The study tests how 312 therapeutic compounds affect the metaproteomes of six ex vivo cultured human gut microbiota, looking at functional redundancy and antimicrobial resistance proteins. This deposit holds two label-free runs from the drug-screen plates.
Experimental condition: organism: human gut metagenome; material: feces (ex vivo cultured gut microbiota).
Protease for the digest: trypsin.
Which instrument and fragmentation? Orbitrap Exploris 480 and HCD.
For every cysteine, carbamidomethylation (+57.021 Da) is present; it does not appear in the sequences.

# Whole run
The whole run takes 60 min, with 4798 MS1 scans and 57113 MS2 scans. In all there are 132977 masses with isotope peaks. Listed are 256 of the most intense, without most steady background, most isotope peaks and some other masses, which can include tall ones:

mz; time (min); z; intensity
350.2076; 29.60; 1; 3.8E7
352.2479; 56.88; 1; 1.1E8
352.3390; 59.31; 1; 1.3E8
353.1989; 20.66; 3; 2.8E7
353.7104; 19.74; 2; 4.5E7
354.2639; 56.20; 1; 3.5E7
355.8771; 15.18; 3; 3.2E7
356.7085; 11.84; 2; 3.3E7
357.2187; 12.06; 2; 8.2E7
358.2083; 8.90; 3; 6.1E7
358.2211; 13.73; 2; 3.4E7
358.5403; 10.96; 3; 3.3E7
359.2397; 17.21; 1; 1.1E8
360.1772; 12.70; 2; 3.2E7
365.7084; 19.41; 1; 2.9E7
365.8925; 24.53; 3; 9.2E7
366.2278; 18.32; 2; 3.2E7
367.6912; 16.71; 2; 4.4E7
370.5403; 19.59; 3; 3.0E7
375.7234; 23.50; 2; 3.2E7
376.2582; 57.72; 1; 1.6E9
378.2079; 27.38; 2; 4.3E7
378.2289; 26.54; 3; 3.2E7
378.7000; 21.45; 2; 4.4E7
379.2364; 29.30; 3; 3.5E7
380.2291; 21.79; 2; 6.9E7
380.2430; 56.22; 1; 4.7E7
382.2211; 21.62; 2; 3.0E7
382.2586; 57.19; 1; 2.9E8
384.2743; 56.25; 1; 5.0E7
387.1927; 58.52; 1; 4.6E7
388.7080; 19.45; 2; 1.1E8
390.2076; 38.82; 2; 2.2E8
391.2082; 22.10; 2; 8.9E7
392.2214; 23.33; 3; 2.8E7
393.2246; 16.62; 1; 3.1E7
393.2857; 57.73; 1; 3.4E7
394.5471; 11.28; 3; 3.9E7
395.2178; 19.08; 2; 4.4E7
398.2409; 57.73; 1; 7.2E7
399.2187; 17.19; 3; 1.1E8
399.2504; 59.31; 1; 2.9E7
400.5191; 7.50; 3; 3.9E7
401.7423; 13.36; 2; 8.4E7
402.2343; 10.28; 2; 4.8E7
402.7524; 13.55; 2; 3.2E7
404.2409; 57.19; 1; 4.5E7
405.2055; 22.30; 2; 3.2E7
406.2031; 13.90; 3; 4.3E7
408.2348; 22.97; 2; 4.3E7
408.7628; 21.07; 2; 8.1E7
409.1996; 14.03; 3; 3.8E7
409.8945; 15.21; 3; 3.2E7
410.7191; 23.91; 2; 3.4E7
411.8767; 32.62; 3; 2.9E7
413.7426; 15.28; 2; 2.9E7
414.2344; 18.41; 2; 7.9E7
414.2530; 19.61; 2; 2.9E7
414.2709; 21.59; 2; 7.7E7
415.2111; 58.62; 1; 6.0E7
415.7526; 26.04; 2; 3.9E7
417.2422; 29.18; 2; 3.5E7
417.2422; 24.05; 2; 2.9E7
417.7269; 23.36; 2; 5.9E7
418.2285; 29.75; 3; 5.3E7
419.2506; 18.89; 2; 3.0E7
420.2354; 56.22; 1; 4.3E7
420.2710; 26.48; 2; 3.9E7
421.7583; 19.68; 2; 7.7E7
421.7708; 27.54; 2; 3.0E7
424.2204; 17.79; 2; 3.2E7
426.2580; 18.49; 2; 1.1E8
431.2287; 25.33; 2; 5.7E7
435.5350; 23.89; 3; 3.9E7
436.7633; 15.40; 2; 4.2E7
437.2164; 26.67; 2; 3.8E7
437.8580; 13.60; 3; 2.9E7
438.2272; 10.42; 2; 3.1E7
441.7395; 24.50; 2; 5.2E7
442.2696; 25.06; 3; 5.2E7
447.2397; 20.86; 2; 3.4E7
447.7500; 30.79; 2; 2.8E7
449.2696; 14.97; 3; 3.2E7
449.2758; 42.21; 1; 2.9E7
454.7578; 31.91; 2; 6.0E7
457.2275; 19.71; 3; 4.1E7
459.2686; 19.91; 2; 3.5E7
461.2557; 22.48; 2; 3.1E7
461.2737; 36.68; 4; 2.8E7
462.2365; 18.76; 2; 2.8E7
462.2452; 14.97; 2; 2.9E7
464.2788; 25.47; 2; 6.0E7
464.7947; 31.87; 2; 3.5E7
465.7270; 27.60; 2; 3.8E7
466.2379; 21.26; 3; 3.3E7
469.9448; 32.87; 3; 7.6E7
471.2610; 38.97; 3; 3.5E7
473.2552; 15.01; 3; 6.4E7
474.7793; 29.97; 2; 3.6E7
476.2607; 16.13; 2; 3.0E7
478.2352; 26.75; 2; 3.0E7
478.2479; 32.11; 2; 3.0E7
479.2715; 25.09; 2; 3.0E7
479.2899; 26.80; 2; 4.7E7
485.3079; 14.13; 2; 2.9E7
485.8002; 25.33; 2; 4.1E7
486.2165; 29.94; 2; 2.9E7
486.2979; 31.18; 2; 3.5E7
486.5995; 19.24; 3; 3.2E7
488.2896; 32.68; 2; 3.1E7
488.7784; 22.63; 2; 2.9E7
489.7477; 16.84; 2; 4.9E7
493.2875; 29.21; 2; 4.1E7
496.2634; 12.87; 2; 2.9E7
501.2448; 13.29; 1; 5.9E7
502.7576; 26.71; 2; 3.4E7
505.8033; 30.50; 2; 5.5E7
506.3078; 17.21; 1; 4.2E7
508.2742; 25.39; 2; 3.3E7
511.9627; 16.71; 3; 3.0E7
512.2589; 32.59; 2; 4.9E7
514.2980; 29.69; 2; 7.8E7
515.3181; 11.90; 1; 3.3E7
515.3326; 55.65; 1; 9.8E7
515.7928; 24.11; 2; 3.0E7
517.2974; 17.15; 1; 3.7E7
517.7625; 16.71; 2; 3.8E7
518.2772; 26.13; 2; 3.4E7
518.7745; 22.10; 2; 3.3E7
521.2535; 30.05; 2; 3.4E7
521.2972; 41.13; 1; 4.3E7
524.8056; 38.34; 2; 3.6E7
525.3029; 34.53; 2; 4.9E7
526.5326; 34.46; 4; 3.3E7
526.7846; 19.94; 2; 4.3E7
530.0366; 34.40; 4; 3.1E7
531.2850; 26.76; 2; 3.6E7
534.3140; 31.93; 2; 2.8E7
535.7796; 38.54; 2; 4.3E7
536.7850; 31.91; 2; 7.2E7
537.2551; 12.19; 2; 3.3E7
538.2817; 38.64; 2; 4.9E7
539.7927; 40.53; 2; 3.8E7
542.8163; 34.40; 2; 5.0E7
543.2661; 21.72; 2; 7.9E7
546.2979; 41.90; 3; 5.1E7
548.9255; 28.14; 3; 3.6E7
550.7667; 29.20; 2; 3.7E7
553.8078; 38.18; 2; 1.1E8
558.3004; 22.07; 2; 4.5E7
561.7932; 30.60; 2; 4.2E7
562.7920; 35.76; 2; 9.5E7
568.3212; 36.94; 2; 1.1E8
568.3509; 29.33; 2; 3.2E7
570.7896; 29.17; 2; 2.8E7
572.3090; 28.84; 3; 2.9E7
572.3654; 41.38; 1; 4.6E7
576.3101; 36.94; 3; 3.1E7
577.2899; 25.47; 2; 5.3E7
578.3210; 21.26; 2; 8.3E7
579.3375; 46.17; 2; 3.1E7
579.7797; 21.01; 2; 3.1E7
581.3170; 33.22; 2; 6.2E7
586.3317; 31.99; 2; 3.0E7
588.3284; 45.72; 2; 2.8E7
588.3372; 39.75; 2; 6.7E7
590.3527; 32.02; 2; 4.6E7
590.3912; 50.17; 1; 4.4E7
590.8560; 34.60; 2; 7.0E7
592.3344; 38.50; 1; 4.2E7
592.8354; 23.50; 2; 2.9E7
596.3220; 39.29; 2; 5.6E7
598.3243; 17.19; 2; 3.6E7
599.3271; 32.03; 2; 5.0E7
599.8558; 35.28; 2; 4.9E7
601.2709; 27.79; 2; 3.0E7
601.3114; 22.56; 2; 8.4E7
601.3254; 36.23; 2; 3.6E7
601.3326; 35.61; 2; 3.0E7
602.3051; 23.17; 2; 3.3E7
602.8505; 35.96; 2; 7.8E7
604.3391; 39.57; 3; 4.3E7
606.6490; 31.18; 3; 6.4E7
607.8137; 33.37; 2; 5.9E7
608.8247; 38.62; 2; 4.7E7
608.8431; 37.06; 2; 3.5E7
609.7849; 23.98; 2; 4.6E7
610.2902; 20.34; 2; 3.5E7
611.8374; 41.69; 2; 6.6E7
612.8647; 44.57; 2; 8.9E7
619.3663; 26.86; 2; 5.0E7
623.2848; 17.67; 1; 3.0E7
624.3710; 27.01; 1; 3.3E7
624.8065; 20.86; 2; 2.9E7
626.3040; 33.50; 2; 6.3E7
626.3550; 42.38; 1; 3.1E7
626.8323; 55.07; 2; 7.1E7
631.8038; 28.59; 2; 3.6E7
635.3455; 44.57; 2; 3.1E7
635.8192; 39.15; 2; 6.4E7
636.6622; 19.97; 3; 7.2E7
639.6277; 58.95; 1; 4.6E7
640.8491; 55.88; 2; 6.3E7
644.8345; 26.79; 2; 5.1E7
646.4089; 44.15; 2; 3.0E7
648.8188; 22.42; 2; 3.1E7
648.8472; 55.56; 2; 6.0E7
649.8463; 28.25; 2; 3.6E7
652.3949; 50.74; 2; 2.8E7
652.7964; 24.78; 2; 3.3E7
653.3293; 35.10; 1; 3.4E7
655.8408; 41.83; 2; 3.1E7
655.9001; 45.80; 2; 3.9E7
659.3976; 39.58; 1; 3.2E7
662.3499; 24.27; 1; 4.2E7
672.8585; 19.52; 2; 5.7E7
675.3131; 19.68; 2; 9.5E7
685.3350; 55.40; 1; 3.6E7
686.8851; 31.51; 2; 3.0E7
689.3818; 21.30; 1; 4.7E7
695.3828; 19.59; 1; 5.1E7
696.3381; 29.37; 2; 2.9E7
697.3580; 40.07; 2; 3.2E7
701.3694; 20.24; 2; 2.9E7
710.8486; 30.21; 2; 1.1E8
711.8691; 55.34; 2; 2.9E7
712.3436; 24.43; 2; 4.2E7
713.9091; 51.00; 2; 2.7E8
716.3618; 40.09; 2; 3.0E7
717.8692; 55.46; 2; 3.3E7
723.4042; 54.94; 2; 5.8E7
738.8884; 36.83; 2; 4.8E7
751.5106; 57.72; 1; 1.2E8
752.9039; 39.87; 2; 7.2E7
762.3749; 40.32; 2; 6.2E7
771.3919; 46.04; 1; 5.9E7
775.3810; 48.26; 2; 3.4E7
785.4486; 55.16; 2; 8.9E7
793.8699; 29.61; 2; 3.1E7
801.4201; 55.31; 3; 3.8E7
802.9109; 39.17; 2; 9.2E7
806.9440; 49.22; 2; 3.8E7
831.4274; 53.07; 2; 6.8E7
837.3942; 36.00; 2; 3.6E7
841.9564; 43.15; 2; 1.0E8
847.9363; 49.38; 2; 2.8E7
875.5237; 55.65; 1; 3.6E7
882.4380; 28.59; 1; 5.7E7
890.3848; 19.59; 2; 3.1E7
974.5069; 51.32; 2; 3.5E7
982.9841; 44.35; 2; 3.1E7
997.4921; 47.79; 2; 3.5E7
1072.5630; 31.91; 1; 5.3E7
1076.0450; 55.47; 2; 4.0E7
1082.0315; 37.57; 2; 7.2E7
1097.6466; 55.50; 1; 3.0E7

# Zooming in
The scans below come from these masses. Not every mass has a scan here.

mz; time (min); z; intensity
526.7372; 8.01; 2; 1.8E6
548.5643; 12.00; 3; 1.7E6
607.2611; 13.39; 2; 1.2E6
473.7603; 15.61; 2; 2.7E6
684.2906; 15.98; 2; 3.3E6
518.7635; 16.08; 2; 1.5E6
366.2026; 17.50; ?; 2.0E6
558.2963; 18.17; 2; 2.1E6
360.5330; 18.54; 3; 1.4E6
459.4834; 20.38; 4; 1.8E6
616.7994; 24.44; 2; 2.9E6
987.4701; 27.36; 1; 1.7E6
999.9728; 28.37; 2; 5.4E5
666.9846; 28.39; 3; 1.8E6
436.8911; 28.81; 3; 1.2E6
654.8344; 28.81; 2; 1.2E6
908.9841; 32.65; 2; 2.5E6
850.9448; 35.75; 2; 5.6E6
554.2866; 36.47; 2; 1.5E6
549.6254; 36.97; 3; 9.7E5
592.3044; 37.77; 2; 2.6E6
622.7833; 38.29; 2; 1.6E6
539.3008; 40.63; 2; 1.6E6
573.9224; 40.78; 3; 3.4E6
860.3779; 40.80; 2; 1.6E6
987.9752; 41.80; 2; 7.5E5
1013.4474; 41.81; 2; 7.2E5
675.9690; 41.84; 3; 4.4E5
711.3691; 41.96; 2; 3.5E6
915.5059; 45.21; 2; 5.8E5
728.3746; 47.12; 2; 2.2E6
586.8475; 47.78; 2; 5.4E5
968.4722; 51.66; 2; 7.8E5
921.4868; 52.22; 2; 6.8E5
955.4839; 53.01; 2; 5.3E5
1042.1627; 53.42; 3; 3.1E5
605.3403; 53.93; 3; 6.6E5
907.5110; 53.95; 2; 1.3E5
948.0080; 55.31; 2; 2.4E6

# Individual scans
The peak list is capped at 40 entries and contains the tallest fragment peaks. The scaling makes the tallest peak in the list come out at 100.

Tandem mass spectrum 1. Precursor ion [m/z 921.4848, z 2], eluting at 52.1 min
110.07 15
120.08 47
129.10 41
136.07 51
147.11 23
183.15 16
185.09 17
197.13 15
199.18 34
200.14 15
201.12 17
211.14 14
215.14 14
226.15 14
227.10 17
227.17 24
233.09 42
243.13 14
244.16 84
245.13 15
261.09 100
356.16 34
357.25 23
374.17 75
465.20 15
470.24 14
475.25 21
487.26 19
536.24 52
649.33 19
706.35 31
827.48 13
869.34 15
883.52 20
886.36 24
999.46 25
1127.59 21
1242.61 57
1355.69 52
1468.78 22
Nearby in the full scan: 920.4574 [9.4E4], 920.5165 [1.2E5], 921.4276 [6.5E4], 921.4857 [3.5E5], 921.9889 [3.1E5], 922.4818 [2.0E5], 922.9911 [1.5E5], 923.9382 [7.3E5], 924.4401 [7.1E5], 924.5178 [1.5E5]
Peak identities:
y1 +K	147.11
y2 +P	244.16
y3 +L	357.25
y8	883.52
y10 +DE	1127.59
y11 +D	1242.61
y12 +L	1355.69
y13 +L	1468.78
b2 +EM	261.09
b3 +L	374.17
b4 +L	487.26
y1-H2O	129.10
y2-H2O	226.15
b3-H2O	356.16
a2	233.09
int LP-CO	183.15
int LL-CO	199.18
int LP	211.14
int EL-CO	215.14
int LL	227.17
int EL	243.13
int ML	245.13
Ranked matches:
* EMLLLDDEGNELLLPK | 99%

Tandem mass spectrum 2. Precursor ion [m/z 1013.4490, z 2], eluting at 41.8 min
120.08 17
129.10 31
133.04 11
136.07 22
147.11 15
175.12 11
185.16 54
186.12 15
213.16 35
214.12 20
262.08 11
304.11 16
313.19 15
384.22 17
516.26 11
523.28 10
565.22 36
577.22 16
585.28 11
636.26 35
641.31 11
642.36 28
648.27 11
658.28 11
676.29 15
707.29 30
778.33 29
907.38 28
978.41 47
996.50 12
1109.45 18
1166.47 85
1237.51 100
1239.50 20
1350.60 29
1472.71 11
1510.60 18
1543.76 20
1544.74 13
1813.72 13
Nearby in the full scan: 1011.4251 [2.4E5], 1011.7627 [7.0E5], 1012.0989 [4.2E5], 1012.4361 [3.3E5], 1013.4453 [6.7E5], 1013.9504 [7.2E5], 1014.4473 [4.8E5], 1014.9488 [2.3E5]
Peak identities:
y1 +K	147.11
y4 +CEE	565.22
y5 +A	636.26
y6 +A	707.29
y7 +A	778.33
y8 +E	907.38
y9 +A	978.41
y10 +M	1109.45
y11 +G	1166.47
y12 +A	1237.51
y13 +I	1350.60
y17	1813.72
b2 +VI	213.16
b5 +SDT	516.26
b6 +C	676.29
y1-H2O	129.10
b6-H2O	658.28
a2	185.16
int AAA	214.12
int TC	262.08
int SDT	304.11
C(cam) immonium	133.04
Ranked matches:
* VISDTCIAGMAEAAACEEK | 99%

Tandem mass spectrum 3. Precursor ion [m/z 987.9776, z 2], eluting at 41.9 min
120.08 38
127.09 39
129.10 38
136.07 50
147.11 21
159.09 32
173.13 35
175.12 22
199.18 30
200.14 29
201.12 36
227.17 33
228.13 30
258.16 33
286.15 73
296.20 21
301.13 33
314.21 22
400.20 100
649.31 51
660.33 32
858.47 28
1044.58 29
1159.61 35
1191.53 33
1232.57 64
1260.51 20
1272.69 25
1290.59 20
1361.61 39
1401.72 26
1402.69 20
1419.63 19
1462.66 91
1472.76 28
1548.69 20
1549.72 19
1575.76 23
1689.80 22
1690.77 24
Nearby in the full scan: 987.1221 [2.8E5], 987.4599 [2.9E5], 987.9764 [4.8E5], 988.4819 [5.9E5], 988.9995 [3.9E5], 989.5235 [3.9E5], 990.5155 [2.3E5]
Peak identities:
y8	858.47
y12	1232.57
y13 +E	1361.61
y14 +T	1462.66
y15 +I	1575.76
y16 +N	1689.80
b2 +VW	286.15
b3 +N	400.20
a2	258.16
W immonium	159.09
Ranked matches:
* VWNITEGSDDERIDAAIA | 90%

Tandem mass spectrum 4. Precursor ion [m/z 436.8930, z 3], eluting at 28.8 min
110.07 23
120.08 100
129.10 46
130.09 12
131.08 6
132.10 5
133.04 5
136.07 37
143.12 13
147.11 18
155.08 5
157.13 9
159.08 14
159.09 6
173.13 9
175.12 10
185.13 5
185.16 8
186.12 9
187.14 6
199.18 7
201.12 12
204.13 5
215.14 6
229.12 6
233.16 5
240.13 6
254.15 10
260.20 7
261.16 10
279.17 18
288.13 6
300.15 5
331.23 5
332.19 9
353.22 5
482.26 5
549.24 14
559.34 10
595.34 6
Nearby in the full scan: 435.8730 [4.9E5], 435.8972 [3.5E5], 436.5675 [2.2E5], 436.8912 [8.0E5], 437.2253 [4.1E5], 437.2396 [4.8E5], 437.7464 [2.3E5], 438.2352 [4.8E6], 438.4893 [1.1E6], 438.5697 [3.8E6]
Peak identities:
y2 +KG	204.13
y3 +G	261.16
y3²⁺	131.08
y4 +A	332.19
y6 +GC	549.24
y2-H2O	186.12
b2-H2O	240.13
b3-H2O	353.22
b4-H2O	482.26
b5-H2O	595.34
F immonium	120.08
C(cam) immonium	133.04
Ranked matches:
* EKIELFGCAGKG | 90%

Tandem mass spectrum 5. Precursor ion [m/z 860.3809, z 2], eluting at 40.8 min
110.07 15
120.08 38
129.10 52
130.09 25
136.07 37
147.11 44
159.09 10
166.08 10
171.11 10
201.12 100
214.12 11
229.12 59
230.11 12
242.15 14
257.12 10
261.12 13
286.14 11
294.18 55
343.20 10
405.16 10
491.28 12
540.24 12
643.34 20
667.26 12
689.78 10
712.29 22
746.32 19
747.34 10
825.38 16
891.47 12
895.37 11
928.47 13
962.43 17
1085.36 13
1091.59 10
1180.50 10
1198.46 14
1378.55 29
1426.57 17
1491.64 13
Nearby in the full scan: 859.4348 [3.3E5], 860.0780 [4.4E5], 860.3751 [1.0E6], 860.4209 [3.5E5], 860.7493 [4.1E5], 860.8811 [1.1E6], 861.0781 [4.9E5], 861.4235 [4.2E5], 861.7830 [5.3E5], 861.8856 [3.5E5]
Peak identities:
y1 +K	147.11
y2 +F	294.18
y4 +MD	540.24
y6 +GD	712.29
y7 +L	825.38
y8 +H	962.43
y12	1378.55
y12²⁺	689.78
y13 +L	1491.64
y13²⁺	746.32
b2 +DI	229.12
b8	895.37
b11 +LGD	1180.50
b13 +MD	1426.57
y1-H2O	129.10
y1-NH3	130.09
a2	201.12
int LG	171.11
int LGD	286.14
H immonium	110.07
F immonium	120.08
Ranked matches:
* DILGDEDHLGDMDFK | 99%

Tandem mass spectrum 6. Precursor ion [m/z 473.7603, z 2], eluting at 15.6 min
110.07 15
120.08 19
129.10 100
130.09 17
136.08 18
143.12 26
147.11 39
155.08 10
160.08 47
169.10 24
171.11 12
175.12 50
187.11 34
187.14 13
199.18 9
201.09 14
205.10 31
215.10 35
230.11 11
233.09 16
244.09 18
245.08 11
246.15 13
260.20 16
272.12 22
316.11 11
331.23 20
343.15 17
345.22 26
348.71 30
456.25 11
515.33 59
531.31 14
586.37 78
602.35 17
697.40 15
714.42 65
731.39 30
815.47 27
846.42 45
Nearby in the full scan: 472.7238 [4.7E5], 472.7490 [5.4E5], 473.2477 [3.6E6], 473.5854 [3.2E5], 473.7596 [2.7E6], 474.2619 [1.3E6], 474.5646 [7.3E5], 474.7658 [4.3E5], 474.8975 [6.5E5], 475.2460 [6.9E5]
Peak identities:
y1 +R	175.12
y2 +A	246.15
y3 +V	345.22
y5 +GI	515.33
y6 +A	586.37
y7 +Q	714.42
y8 +T	815.47
b2 +MT	233.09
y7-NH3	697.40
a2	205.10
Ranked matches:
* MTQAGIVAR | 99%

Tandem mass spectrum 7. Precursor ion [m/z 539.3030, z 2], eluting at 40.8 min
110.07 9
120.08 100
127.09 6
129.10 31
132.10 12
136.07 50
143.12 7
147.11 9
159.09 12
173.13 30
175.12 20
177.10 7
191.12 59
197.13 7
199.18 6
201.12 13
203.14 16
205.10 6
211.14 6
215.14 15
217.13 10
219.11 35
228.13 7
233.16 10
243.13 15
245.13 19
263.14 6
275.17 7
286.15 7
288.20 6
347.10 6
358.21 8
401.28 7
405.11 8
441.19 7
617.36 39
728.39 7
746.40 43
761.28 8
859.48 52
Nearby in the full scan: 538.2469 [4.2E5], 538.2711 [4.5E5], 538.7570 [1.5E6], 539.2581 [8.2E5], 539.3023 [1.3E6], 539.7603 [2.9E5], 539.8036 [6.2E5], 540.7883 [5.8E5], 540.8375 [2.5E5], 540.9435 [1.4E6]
Peak identities: no ion series assigned
Ranked matches: unassigned

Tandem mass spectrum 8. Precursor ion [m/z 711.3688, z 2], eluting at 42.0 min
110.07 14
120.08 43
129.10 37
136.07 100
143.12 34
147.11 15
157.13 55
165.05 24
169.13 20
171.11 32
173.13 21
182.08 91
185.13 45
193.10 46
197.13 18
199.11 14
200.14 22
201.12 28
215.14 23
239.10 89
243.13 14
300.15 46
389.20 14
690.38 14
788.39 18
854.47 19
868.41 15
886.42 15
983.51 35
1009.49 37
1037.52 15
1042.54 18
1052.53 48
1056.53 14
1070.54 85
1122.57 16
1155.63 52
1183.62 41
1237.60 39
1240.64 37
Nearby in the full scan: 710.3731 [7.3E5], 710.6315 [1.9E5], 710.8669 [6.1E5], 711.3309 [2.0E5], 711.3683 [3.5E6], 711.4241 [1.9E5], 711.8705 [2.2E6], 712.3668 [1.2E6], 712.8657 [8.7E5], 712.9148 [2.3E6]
Peak identities:
y1 +Y	182.08
y2 +G	239.10
y9	1009.49
y10 +I	1122.57
y11 +D	1237.60
b2 +LA	185.13
b3 +D	300.15
b8	854.47
b9 +E	983.51
b10 +S	1070.54
b11 +L	1183.62
b12 +G	1240.64
b10-H2O	1052.53
a2	157.13
a10	1042.54
a11	1155.63
int IG-CO	143.12
int IG	171.11
int SL-CO	173.13
int SL	201.12
Y immonium	136.07
Ranked matches:
* LADIGRVEESLGY | 99%

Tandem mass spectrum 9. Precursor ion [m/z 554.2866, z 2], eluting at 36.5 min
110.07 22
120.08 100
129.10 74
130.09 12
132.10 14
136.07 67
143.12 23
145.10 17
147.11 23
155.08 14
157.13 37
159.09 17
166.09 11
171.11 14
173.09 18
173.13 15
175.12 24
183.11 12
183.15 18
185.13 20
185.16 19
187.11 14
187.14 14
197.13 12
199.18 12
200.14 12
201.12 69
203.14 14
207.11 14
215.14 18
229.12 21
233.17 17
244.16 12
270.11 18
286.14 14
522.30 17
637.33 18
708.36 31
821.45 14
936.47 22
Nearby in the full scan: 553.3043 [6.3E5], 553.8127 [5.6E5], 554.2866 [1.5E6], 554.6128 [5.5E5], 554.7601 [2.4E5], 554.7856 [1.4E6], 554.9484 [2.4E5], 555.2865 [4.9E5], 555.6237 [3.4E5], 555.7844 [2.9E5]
Peak identities:
y2 +IA	203.14
y2-H2O	185.13
a2	233.17
F immonium	120.08
Ranked matches:
* LFGSVTNADIA | 50%

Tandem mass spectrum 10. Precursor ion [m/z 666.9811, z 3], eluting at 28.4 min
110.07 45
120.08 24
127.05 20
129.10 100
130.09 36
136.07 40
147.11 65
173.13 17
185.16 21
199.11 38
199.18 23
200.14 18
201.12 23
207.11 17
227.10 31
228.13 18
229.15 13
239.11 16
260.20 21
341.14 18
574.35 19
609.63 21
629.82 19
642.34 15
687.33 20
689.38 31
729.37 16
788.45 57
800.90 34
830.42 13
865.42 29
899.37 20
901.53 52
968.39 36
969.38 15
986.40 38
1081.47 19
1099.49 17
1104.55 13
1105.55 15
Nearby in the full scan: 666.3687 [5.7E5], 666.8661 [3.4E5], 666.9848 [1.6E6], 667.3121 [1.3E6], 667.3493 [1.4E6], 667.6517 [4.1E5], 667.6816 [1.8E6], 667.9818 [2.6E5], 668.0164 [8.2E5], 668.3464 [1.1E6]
Peak identities:
y1 +K	147.11
y2 +I	260.20
y10²⁺	629.82
y11²⁺ +D	687.33
y13²⁺ +NI	800.90
y14²⁺ +E	865.42
y15³⁺ +P	609.63
y1-H2O	129.10
y1-NH3	130.09
int PEN	341.14
Y immonium	136.07
Ranked matches:
* GDPENIDAQYRTEYSIK | 90%
Apparently also in the isolation window: HTVESTEDSIIVDGKEIK (3+), giving b2 239.11, y5 574.35, y6 689.38, y7 788.45, b8 899.37, y8 901.53, b9 986.40, b10 1099.49

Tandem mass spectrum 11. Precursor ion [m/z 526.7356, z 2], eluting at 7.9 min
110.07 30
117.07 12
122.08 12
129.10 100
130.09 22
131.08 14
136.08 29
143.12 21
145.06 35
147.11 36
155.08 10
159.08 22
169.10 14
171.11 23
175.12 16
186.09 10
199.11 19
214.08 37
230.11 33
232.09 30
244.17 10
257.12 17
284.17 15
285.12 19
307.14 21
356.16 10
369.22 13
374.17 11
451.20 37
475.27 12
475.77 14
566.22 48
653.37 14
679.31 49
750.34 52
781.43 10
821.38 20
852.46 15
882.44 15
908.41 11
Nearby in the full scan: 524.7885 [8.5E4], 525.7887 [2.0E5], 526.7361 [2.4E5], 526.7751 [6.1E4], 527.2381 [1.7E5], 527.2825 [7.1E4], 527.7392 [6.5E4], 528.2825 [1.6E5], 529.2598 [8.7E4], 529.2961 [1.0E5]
Peak identities:
y1 +K	147.11
y2 +C	307.14
y4 +GS	451.20
y5 +D	566.22
y6 +L	679.31
y7 +A	750.34
y8 +A	821.38
y9 +S	908.41
b2 +SG	145.06
b3 +S	232.09
b5 +AA	374.17
y1-H2O	129.10
y1-NH3	130.09
b3-H2O	214.08
b4-H2O	285.12
b5-H2O	356.16
a2	117.07
int SA-CO	131.08
int SA	159.08
int SAA	230.11
Ranked matches:
* SGSAALDGSCK | 99%

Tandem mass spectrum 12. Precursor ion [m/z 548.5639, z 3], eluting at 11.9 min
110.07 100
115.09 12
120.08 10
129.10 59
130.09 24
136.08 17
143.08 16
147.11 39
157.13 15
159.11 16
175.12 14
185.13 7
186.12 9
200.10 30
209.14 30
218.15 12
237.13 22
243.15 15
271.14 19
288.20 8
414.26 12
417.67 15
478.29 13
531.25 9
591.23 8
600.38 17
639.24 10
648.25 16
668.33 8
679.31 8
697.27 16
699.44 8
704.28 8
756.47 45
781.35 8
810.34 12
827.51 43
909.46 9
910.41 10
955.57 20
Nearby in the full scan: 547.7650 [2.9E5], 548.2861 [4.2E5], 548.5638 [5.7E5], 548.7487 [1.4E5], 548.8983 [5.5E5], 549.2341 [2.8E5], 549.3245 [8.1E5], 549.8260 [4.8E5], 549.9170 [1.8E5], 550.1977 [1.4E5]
Peak identities:
y1 +K	147.11
y2 +A	218.15
y6	679.31
y7 +M	810.34
y12²⁺	704.28
b2 +HV	237.13
b6	697.27
b7²⁺ +H	417.67
b10²⁺ +MES	591.23
b11²⁺ +N	648.25
y1-H2O	129.10
y1-NH3	130.09
b11-H2O²⁺	639.24
a2	209.14
H immonium	110.07
Ranked matches:
* HVDSEEHMESNMAK | 99%

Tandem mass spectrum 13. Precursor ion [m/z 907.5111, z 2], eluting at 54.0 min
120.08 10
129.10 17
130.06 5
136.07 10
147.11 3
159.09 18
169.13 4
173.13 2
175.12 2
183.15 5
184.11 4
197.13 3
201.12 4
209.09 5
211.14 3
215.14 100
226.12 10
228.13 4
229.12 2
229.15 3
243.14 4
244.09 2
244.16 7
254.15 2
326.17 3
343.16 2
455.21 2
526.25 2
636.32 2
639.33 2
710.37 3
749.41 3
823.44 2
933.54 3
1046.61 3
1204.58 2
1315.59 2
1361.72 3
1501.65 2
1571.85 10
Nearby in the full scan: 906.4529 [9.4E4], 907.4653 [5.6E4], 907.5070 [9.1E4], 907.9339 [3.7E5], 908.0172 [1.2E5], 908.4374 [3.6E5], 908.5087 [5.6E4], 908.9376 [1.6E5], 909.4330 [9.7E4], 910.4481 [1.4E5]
Peak identities:
y1 +K	147.11
y2 +P	244.16
y6	749.41
y8 +AI	933.54
y9 +L	1046.61
y12 +DEA	1361.72
y14 +PL	1571.85
b2 +NK	243.14
y1-H2O	129.10
b2-NH3	226.12
Y immonium	136.07
Ranked matches:
* NKPLDEALAILQYTPK | 90%

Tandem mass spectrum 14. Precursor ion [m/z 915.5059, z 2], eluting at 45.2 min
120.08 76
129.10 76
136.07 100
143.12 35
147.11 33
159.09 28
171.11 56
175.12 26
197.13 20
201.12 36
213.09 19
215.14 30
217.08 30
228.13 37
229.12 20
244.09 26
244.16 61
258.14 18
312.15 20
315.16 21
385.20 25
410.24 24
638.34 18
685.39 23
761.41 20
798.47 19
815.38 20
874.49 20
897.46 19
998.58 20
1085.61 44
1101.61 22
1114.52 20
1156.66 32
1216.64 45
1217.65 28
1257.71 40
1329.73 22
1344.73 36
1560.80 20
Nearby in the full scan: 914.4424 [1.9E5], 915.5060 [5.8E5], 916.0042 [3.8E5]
Peak identities:
y1 +K	147.11
y2 +P	244.16
y6	685.39
y7 +L	798.47
y9 +SL	998.58
y10 +S	1085.61
y11 +A	1156.66
y12 +T	1257.71
y13 +S	1344.73
y15 +DT	1560.80
b2 +LG	171.11
b4 +VD	385.20
b13	1216.64
y1-H2O	129.10
a2	143.12
Ranked matches:
* LGVDTSTASSLLAEQLPK | 90%

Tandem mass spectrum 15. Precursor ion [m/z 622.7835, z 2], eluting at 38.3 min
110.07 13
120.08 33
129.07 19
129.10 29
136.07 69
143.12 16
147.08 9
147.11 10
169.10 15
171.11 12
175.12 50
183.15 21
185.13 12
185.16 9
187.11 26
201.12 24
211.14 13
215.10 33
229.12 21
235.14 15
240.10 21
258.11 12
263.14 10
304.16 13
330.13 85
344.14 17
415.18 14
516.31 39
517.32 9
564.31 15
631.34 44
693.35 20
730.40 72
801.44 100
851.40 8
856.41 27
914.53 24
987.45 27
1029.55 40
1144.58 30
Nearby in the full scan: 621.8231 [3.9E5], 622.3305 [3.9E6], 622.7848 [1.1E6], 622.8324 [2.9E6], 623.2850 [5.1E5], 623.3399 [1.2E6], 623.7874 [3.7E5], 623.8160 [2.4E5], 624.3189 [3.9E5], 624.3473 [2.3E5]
Peak identities:
y1 +R	175.12
y2 +E	304.16
y4 +FL	564.31
y5 +E	693.35
y6 +Y	856.41
y7 +M	987.45
b2 +EQ	258.11
b2-H2O	240.10
F immonium	120.08
Y immonium	136.07
Ranked matches:
* EQMYEFLER | 95%
Apparently also in the isolation window: VDDLAVDLVER (2+), giving b2 215.10, b3 330.13, y4 516.31, y5 631.34, y6 730.40, y7 801.44, y8 914.53, y9 1029.55, y10 1144.58

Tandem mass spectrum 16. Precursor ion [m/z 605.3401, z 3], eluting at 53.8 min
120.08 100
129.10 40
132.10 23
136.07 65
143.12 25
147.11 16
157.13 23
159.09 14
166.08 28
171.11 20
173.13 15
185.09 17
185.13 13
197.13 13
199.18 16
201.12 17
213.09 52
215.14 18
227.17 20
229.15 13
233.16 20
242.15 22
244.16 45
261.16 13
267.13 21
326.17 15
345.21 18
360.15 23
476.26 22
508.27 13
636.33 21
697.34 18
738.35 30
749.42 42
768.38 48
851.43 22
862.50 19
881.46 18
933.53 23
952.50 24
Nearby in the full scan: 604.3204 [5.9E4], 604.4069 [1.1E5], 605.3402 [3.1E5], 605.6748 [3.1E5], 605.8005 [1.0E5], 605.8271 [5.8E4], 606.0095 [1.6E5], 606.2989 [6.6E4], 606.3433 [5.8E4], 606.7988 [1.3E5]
Same neutral mass as scan 13, at another charge and at about the same time. The peaks in common include that scan's y1, y2, y6 and y8.
Peak identities:
y1 +K	147.11
y2 +P	244.16
y3 +T	345.21
y4 +Y	508.27
y5 +Q	636.33
y6 +L	749.42
y7 +I	862.50
y8 +A	933.53
b6	697.34
b7 +A	768.38
b8 +L	881.46
b9 +A	952.50
y1-H2O	129.10
int PLD	326.17
Y immonium	136.07
Ranked matches:
* NKPLDEALAILQYTPK | 99%

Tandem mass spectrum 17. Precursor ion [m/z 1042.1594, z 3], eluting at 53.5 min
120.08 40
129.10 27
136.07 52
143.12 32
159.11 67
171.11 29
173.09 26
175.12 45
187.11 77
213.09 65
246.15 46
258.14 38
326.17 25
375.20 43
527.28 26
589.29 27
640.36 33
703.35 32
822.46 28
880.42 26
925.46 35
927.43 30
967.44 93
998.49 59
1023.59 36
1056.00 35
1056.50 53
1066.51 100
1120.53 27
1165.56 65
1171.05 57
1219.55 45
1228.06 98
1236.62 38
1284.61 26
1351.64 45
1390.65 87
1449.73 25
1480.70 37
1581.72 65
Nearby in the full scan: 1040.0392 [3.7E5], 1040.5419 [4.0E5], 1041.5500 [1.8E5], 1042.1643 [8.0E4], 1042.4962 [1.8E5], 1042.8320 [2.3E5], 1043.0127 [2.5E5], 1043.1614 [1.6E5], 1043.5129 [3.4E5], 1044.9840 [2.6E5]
Peak identities:
y1 +R	175.12
y3 +AE	375.20
y5 +VD	589.29
y12²⁺	703.35
y18²⁺	998.49
y19²⁺ +D	1056.00
y20²⁺ +E	1120.53
y21²⁺ +T	1171.05
y22²⁺ +N	1228.06
y23²⁺ +I	1284.61
y25²⁺ +PD	1390.65
b2 +SV	187.11
b3 +A	258.14
y22-NH3²⁺	1219.55
a2	159.11
int AT	173.09
int PD	213.09
int PDI	326.17
F immonium	120.08
Y immonium	136.07
y19²⁺ iso1	1056.50
Ranked matches:
* SVASPDINTEDFSAAVDYLATRPDVDAER | 90%
Apparently also in the isolation window: GILGYTEDAVVSSDFLGDAR (2+), giving b2 171.11, y2 246.15, y9 967.44, y10 1066.51, y12 1236.62, y13 1351.64, y15 1581.72

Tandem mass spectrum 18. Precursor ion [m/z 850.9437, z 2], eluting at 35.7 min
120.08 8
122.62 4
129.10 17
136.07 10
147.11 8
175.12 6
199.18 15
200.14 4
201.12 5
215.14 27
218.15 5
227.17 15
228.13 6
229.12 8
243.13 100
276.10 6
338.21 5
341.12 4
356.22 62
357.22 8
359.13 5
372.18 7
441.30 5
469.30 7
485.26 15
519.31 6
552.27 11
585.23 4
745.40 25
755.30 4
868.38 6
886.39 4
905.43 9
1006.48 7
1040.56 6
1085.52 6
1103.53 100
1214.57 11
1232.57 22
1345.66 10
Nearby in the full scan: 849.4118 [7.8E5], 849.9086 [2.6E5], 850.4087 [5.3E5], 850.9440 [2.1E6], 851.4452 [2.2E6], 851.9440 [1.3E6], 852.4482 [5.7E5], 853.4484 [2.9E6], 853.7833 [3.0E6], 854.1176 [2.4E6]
Peak identities:
y1 +K	147.11
y2 +A	218.15
y5 +STI	519.31
y7 +PE	745.40
y8 +C	905.43
y9 +T	1006.48
y10 +P	1103.53
y10²⁺	552.27
y11 +E	1232.57
y12 +L	1345.66
b2 +IE	243.13
b3 +L	356.22
b4 +L	469.30
y1-H2O	129.10
y2-H2O	200.14
y2-NH3	201.12
y10-H2O	1085.52
y11-H2O	1214.57
b3-H2O	338.21
a2	215.14
a4	441.30
int LL-CO	199.18
int LL	227.17
int PTC-H2O	341.12
int PTC	359.13
int ELLE	485.26
int PTCPE	585.23
Ranked matches:
* IELLEPTCPESTIAK | 99%

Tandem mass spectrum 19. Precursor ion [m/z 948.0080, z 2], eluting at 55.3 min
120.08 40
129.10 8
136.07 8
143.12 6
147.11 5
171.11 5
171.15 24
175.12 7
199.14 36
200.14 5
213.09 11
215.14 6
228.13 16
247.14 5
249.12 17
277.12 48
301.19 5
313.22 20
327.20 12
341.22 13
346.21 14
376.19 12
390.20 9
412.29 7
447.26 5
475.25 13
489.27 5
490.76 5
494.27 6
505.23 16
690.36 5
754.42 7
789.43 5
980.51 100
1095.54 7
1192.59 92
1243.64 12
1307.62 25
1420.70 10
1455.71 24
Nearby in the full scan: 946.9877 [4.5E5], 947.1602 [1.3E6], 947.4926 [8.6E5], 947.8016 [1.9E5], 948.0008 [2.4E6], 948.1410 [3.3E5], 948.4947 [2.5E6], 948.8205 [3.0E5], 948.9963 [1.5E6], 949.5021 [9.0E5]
Peak identities:
y1 +K	147.11
y6	690.36
y7 +V	789.43
y11	1243.64
y13 +PD	1455.71
b2 +LG	171.11
b3 +G	228.13
b4 +I	341.22
y1-H2O	129.10
a2	143.12
a3	200.14
a4	313.22
Ranked matches:
* LGGIVPDPDEIVTALEEK | 90%

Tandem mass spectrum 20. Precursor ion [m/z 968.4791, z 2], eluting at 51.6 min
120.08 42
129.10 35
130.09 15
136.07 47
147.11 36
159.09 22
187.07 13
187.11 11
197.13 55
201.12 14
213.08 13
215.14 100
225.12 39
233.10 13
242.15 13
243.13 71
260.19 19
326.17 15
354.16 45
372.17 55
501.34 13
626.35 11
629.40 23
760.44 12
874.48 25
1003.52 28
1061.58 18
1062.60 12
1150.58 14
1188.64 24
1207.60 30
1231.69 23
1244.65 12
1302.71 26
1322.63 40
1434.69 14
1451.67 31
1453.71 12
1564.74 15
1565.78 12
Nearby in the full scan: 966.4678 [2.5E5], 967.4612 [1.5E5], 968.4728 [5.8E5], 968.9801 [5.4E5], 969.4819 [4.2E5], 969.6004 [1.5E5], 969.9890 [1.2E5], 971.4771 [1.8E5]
Peak identities:
y1 +K	147.11
y2 +I	260.19
y4 +QL	501.34
y6 +GA	629.40
y7 +M	760.44
y8 +N	874.48
y9 +E	1003.52
y10 +F	1150.58
y11 +G	1207.60
y12 +D	1322.63
y13 +E	1451.67
y14 +L	1564.74
b2 +EI	243.13
b3 +E	372.17
y1-H2O	129.10
y1-NH3	130.09
b2-H2O	225.12
b3-H2O	354.16
a2	215.14
int QL	242.15
F immonium	120.08
Ranked matches:
* EIELEDGFENMGAQLIK | 90%

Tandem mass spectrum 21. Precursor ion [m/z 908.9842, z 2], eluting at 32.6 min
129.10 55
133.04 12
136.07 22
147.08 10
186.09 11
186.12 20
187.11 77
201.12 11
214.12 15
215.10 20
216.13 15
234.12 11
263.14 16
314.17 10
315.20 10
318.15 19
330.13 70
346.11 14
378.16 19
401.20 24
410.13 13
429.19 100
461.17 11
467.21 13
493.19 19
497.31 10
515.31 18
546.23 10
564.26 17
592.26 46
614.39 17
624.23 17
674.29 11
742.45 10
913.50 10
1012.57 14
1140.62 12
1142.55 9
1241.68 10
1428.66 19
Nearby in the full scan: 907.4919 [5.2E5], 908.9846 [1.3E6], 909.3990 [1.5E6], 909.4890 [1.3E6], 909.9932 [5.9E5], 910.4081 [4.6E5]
Peak identities:
b2 +SK	216.13
b3 +V	315.20
b5 +TV	515.31
b6 +V	614.39
b8 +GA	742.45
b10 +GN	913.50
b11 +V	1012.57
b13 +GA	1140.62
b14 +T	1241.68
b5-H2O	497.31
C(cam) immonium	133.04
Ranked matches:
* SKVTVVGAGNVGATCANVL | 90%

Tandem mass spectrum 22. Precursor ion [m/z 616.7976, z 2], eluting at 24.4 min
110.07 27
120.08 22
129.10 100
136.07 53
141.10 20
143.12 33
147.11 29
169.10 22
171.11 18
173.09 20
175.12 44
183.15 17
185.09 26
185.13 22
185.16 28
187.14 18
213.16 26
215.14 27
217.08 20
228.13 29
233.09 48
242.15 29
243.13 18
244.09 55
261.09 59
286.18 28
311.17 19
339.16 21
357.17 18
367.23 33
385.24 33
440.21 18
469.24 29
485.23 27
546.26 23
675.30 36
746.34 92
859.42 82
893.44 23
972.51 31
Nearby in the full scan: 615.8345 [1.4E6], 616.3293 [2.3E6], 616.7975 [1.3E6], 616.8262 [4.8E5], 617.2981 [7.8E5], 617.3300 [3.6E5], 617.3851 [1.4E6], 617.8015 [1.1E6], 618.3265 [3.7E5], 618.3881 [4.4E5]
Peak identities:
y1 +R	175.12
y5	546.26
y6 +E	675.30
y7 +A	746.34
y8 +L	859.42
y9 +I	972.51
b2 +EM	261.09
b4-H2O	469.24
a2	233.09
Ranked matches:
* EMILAENAEGR | 99%

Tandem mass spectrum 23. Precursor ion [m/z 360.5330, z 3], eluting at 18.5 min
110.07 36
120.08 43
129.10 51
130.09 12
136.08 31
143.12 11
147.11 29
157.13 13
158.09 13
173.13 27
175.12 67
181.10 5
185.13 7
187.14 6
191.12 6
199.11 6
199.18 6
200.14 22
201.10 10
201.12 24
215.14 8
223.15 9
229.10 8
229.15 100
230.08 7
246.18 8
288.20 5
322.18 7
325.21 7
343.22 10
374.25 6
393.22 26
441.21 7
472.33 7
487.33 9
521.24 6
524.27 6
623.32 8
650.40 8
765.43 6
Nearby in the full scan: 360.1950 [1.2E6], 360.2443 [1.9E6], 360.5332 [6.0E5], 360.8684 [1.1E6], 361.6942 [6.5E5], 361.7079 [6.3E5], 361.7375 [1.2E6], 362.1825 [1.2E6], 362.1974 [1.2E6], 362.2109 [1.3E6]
Peak identities:
y1 +R	175.12
y3 +AK	374.25
y4 +L	487.33
y5 +Y	650.40
y6 +D	765.43
b2 +TV	201.12
y1-NH3	158.09
a2	173.13
Y immonium	136.08
Ranked matches:
* TVNDYLAKR | 99%

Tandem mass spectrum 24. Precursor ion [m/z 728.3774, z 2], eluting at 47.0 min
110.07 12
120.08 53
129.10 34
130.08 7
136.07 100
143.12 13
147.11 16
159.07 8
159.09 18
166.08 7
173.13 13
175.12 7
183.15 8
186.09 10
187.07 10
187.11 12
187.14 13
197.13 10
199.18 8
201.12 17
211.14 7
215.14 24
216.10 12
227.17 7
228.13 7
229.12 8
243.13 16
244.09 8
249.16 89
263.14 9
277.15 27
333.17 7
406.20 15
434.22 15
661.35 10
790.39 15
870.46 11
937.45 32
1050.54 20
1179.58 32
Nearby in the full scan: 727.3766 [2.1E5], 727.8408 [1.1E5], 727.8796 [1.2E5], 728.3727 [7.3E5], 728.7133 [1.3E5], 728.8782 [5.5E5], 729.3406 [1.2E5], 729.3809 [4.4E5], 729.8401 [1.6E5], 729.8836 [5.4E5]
Peak identities:
y1 +K	147.11
y3 +GE	333.17
y4 +T	434.22
y6 +NI	661.35
y7 +E	790.39
y8 +F	937.45
y9 +L	1050.54
y10 +E	1179.58
b2 +YI	277.15
b3 +E	406.20
y1-H2O	129.10
y1-NH3	130.08
a2	249.16
int TG	159.07
int GE	187.07
int IT-CO	187.14
int IT-H2O	197.13
int IT	215.14
int EN-CO	216.10
int NI	228.13
int IE	243.13
int EN	244.09
F immonium	120.08
Y immonium	136.07
Ranked matches:
* YIELFENITGEK | 90%

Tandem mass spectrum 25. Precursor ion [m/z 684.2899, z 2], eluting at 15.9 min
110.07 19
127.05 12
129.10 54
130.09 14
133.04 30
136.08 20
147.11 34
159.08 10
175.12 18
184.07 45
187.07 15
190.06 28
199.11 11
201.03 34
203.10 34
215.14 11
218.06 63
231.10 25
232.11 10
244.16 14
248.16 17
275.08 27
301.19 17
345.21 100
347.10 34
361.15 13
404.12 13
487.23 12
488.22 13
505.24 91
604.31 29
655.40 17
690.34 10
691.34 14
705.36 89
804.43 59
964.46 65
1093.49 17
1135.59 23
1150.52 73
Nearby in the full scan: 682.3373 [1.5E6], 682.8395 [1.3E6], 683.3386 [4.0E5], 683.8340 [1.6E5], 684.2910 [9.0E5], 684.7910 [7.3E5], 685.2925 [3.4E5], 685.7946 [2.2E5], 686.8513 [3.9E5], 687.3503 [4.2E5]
Peak identities:
y1 +K	147.11
y2 +T	248.16
y3 +P	345.21
y4 +C	505.24
y5 +V	604.31
y6 +T	705.36
y7 +V	804.43
y8 +C	964.46
y9 +E	1093.49
y10 +G	1150.52
b2 +GC	218.06
b3 +G	275.08
b4 +E	404.12
y1-H2O	129.10
y1-NH3	130.09
y4-H2O	487.23
y4-NH3	488.22
a2	190.06
int GE-CO	159.08
int GE	187.07
int PT	199.11
int CGE	347.10
int CVT	361.15
C(cam) immonium	133.04
Ranked matches:
* GCGECVTVCPTK | 99%

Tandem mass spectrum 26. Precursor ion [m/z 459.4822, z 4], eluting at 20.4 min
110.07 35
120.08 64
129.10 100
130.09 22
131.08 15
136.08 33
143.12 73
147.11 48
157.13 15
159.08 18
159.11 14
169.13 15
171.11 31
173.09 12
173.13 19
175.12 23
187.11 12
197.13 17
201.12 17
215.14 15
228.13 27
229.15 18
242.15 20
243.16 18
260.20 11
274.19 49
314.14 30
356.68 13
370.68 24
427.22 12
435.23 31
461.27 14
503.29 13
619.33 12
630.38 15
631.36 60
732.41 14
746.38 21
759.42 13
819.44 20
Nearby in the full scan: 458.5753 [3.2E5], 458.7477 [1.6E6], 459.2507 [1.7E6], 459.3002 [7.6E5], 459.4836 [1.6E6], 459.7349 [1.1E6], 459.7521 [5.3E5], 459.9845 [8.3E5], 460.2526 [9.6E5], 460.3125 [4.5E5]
Peak identities:
y1 +K	147.11
y4 +DKA	461.27
b5²⁺	314.14
b6²⁺ +I	370.68
b7²⁺ +I	427.22
y1-H2O	129.10
y1-NH3	130.09
y2-NH3	201.12
H immonium	110.07
F immonium	120.08
Ranked matches:
* RAM[Oxidation]HDIIASDTFDKAK | 65%
* RAM[Oxidation]HDLIASDTFDKAK | 25%

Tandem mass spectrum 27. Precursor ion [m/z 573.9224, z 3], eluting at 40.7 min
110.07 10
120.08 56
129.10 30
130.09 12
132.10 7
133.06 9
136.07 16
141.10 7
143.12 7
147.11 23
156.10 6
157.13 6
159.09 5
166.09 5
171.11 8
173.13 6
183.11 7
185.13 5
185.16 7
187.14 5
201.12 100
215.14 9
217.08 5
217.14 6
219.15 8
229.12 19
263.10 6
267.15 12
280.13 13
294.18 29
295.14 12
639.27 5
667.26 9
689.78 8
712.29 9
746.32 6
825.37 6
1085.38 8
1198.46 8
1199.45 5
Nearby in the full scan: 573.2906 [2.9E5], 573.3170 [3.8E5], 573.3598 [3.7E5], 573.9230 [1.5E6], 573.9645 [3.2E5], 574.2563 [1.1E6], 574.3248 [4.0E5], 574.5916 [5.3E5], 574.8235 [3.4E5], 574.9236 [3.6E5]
The same neutral mass as scan 5, at another charge and at about the same time. Shared peaks include scan 5's b2, y1, y2, y6, y7, y12²⁺ and y13²⁺.
Peak identities:
y1 +K	147.11
y2 +F	294.18
y6	712.29
y7 +L	825.37
y12²⁺	689.78
y13²⁺ +L	746.32
b2 +DI	229.12
y1-H2O	129.10
y1-NH3	130.09
a2	201.12
int LG-CO	143.12
int LG	171.11
int DF	263.10
H immonium	110.07
F immonium	120.08
Ranked matches:
* DILGDEDHLGDMDFK | 90%

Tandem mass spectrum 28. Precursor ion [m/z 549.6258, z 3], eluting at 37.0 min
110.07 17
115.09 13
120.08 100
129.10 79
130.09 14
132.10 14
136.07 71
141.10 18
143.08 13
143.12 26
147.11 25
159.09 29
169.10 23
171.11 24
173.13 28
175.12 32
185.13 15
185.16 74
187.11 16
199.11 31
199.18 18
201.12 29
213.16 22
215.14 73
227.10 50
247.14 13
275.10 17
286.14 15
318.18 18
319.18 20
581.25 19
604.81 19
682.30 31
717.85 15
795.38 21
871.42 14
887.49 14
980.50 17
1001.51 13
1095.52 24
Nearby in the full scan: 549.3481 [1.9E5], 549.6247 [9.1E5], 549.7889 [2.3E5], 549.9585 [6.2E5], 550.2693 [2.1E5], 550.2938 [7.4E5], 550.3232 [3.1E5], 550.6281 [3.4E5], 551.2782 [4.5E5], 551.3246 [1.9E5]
Peak identities:
y1 +R	175.12
y5	581.25
y6 +T	682.30
y7 +L	795.38
y9 +GK	980.50
y10 +N[Deamidated]	1095.52
y11²⁺ +L	604.81
y13²⁺ +PE	717.85
b2 +VI	213.16
a2	185.16
int LN[Deamidated]G	286.14
Ranked matches:
* VIPELN[Deamidated]GKLTGMSMR | 99%

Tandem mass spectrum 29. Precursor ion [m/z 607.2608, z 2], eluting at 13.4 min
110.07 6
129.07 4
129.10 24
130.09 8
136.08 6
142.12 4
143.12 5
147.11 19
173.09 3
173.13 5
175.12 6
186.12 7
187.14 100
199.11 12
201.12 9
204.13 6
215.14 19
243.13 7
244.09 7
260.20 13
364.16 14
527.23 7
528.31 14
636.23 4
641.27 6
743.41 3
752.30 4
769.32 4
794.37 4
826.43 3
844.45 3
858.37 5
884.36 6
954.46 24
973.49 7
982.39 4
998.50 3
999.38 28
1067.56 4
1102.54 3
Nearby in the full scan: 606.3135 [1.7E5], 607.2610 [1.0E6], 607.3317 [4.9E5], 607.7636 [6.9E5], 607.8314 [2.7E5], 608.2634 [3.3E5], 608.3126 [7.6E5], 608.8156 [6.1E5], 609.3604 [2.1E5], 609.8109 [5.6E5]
Peak identities:
y1 +K	147.11
y2 +G	204.13
y3 +C	364.16
y4 +Y	527.23
y5 +N	641.27
y6 +Q	769.32
y7 +D	884.36
y8 +D	999.38
b2 +TI	215.14
y1-H2O	129.10
y1-NH3	130.09
y2-H2O	186.12
y6-NH3	752.30
a2	187.14
int DQ	244.09
Y immonium	136.08
Ranked matches:
* TIDDQNYCGK | 99%

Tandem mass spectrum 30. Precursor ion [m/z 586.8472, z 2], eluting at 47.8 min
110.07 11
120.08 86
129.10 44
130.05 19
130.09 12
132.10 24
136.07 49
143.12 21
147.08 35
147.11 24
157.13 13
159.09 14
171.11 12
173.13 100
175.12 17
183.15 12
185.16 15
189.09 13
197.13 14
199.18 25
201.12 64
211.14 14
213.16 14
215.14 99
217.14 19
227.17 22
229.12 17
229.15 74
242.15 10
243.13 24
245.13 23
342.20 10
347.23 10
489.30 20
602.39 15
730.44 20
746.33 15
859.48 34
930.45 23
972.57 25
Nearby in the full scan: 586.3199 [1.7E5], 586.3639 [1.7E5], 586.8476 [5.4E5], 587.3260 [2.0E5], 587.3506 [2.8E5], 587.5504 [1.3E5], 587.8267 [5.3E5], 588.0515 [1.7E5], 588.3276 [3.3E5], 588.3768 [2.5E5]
Peak identities:
y1 +K	147.11
y3 +TV	347.23
y5 +AA	489.30
y6 +I	602.39
y7 +Q	730.44
y8 +E	859.48
y9 +I	972.57
b2 +SI	201.12
y1-H2O	129.10
y1-NH3	130.09
y2-NH3	229.15
a2	173.13
Ranked matches:
* SIIEQIAATVK | 90%
* VTIEQLKDVK | 10%

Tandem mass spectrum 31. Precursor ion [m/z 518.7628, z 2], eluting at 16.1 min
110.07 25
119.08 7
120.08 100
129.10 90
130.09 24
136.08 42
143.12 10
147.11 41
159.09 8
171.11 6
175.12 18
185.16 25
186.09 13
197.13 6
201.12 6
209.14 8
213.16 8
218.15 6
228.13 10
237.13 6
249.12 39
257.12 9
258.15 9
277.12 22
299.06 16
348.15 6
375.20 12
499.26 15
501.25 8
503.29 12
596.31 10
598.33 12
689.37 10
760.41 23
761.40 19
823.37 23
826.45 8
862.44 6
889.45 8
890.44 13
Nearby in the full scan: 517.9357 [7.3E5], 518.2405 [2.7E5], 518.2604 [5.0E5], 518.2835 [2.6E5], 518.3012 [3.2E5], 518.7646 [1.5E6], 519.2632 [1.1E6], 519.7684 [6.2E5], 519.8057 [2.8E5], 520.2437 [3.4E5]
Peak identities:
y1 +K	147.11
y3 +NN	375.20
y4 +K	503.29
y5 +W	689.37
y6 +A	760.41
y7 +E	889.45
b2 +FE	277.12
b3 +A	348.15
y1-H2O	129.10
y1-NH3	130.09
a2	249.12
F immonium	120.08
W immonium	159.09
Ranked matches:
* FEAWKNNK | 98%

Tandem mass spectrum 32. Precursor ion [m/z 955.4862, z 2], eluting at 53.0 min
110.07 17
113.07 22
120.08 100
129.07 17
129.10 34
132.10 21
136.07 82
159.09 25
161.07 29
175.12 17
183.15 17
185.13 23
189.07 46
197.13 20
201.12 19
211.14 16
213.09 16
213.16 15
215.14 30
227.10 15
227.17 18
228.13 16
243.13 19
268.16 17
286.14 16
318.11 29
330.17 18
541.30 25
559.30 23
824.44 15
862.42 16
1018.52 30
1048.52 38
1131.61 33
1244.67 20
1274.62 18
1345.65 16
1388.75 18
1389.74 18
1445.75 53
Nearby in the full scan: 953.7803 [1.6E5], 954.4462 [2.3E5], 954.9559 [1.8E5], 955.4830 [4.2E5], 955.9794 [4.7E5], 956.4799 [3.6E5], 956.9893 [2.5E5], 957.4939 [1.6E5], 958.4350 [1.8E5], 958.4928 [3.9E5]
Peak identities:
y1 +L	132.10
y9	862.42
y10 +R	1018.52
y11 +L	1131.61
y12 +I	1244.67
y14 +GS	1388.75
y15 +G	1445.75
b2 +GM	189.07
b3 +E	318.11
b10	1048.52
b12 +PE	1274.62
b13 +A	1345.65
y2-H2O	185.13
a2	161.07
int GA	129.07
int SI	201.12
int PE	227.10
int IL	227.17
F immonium	120.08
Ranked matches:
* GMEFGGSILRPEATGFGAL | 90%

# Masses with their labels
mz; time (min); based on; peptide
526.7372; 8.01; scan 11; SGSAALDGSCK
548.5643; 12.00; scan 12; HVDSEEHMESNMAK
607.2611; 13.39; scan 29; TIDDQNYCGK
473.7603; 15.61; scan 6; MTQAGIVAR
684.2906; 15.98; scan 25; GCGECVTVCPTK
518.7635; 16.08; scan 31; FEAWKNNK
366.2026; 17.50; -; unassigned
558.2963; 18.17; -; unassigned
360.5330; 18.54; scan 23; TVNDYLAKR
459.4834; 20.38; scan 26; RAM[Oxidation]HDIIASDTFDKAK (I or L uncertain)
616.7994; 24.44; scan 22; EMILAENAEGR
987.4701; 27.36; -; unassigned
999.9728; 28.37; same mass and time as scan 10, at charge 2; GDPENIDAQYRTEYSIK
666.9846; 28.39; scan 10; GDPENIDAQYRTEYSIK
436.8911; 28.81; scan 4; EKIELFGCAGKG
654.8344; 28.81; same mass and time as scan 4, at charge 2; EKIELFGCAGKG
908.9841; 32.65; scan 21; SKVTVVGAGNVGATCANVL
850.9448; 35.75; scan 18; IELLEPTCPESTIAK
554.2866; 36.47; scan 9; LFGSVTNADIA (uncertain)
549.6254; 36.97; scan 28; VIPELN[Deamidated]GKLTGMSMR
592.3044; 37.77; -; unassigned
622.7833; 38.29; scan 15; EQMYEFLER
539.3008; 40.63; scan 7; unassigned
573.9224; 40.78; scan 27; DILGDEDHLGDMDFK
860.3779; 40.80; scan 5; DILGDEDHLGDMDFK
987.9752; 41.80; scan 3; VWNITEGSDDERIDAAIA
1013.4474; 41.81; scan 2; VISDTCIAGMAEAAACEEK
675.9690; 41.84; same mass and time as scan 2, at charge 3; VISDTCIAGMAEAAACEEK
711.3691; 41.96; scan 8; LADIGRVEESLGY
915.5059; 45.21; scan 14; LGVDTSTASSLLAEQLPK
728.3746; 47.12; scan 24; YIELFENITGEK
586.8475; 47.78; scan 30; SIIEQIAATVK
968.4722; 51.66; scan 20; EIELEDGFENMGAQLIK
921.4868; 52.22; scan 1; EMLLLDDEGNELLLPK
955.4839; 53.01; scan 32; GMEFGGSILRPEATGFGAL
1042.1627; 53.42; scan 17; SVASPDINTEDFSAAVDYLATRPDVDAER
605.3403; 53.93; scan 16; NKPLDEALAILQYTPK
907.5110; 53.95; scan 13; NKPLDEALAILQYTPK
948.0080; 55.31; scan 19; LGGIVPDPDEIVTALEEK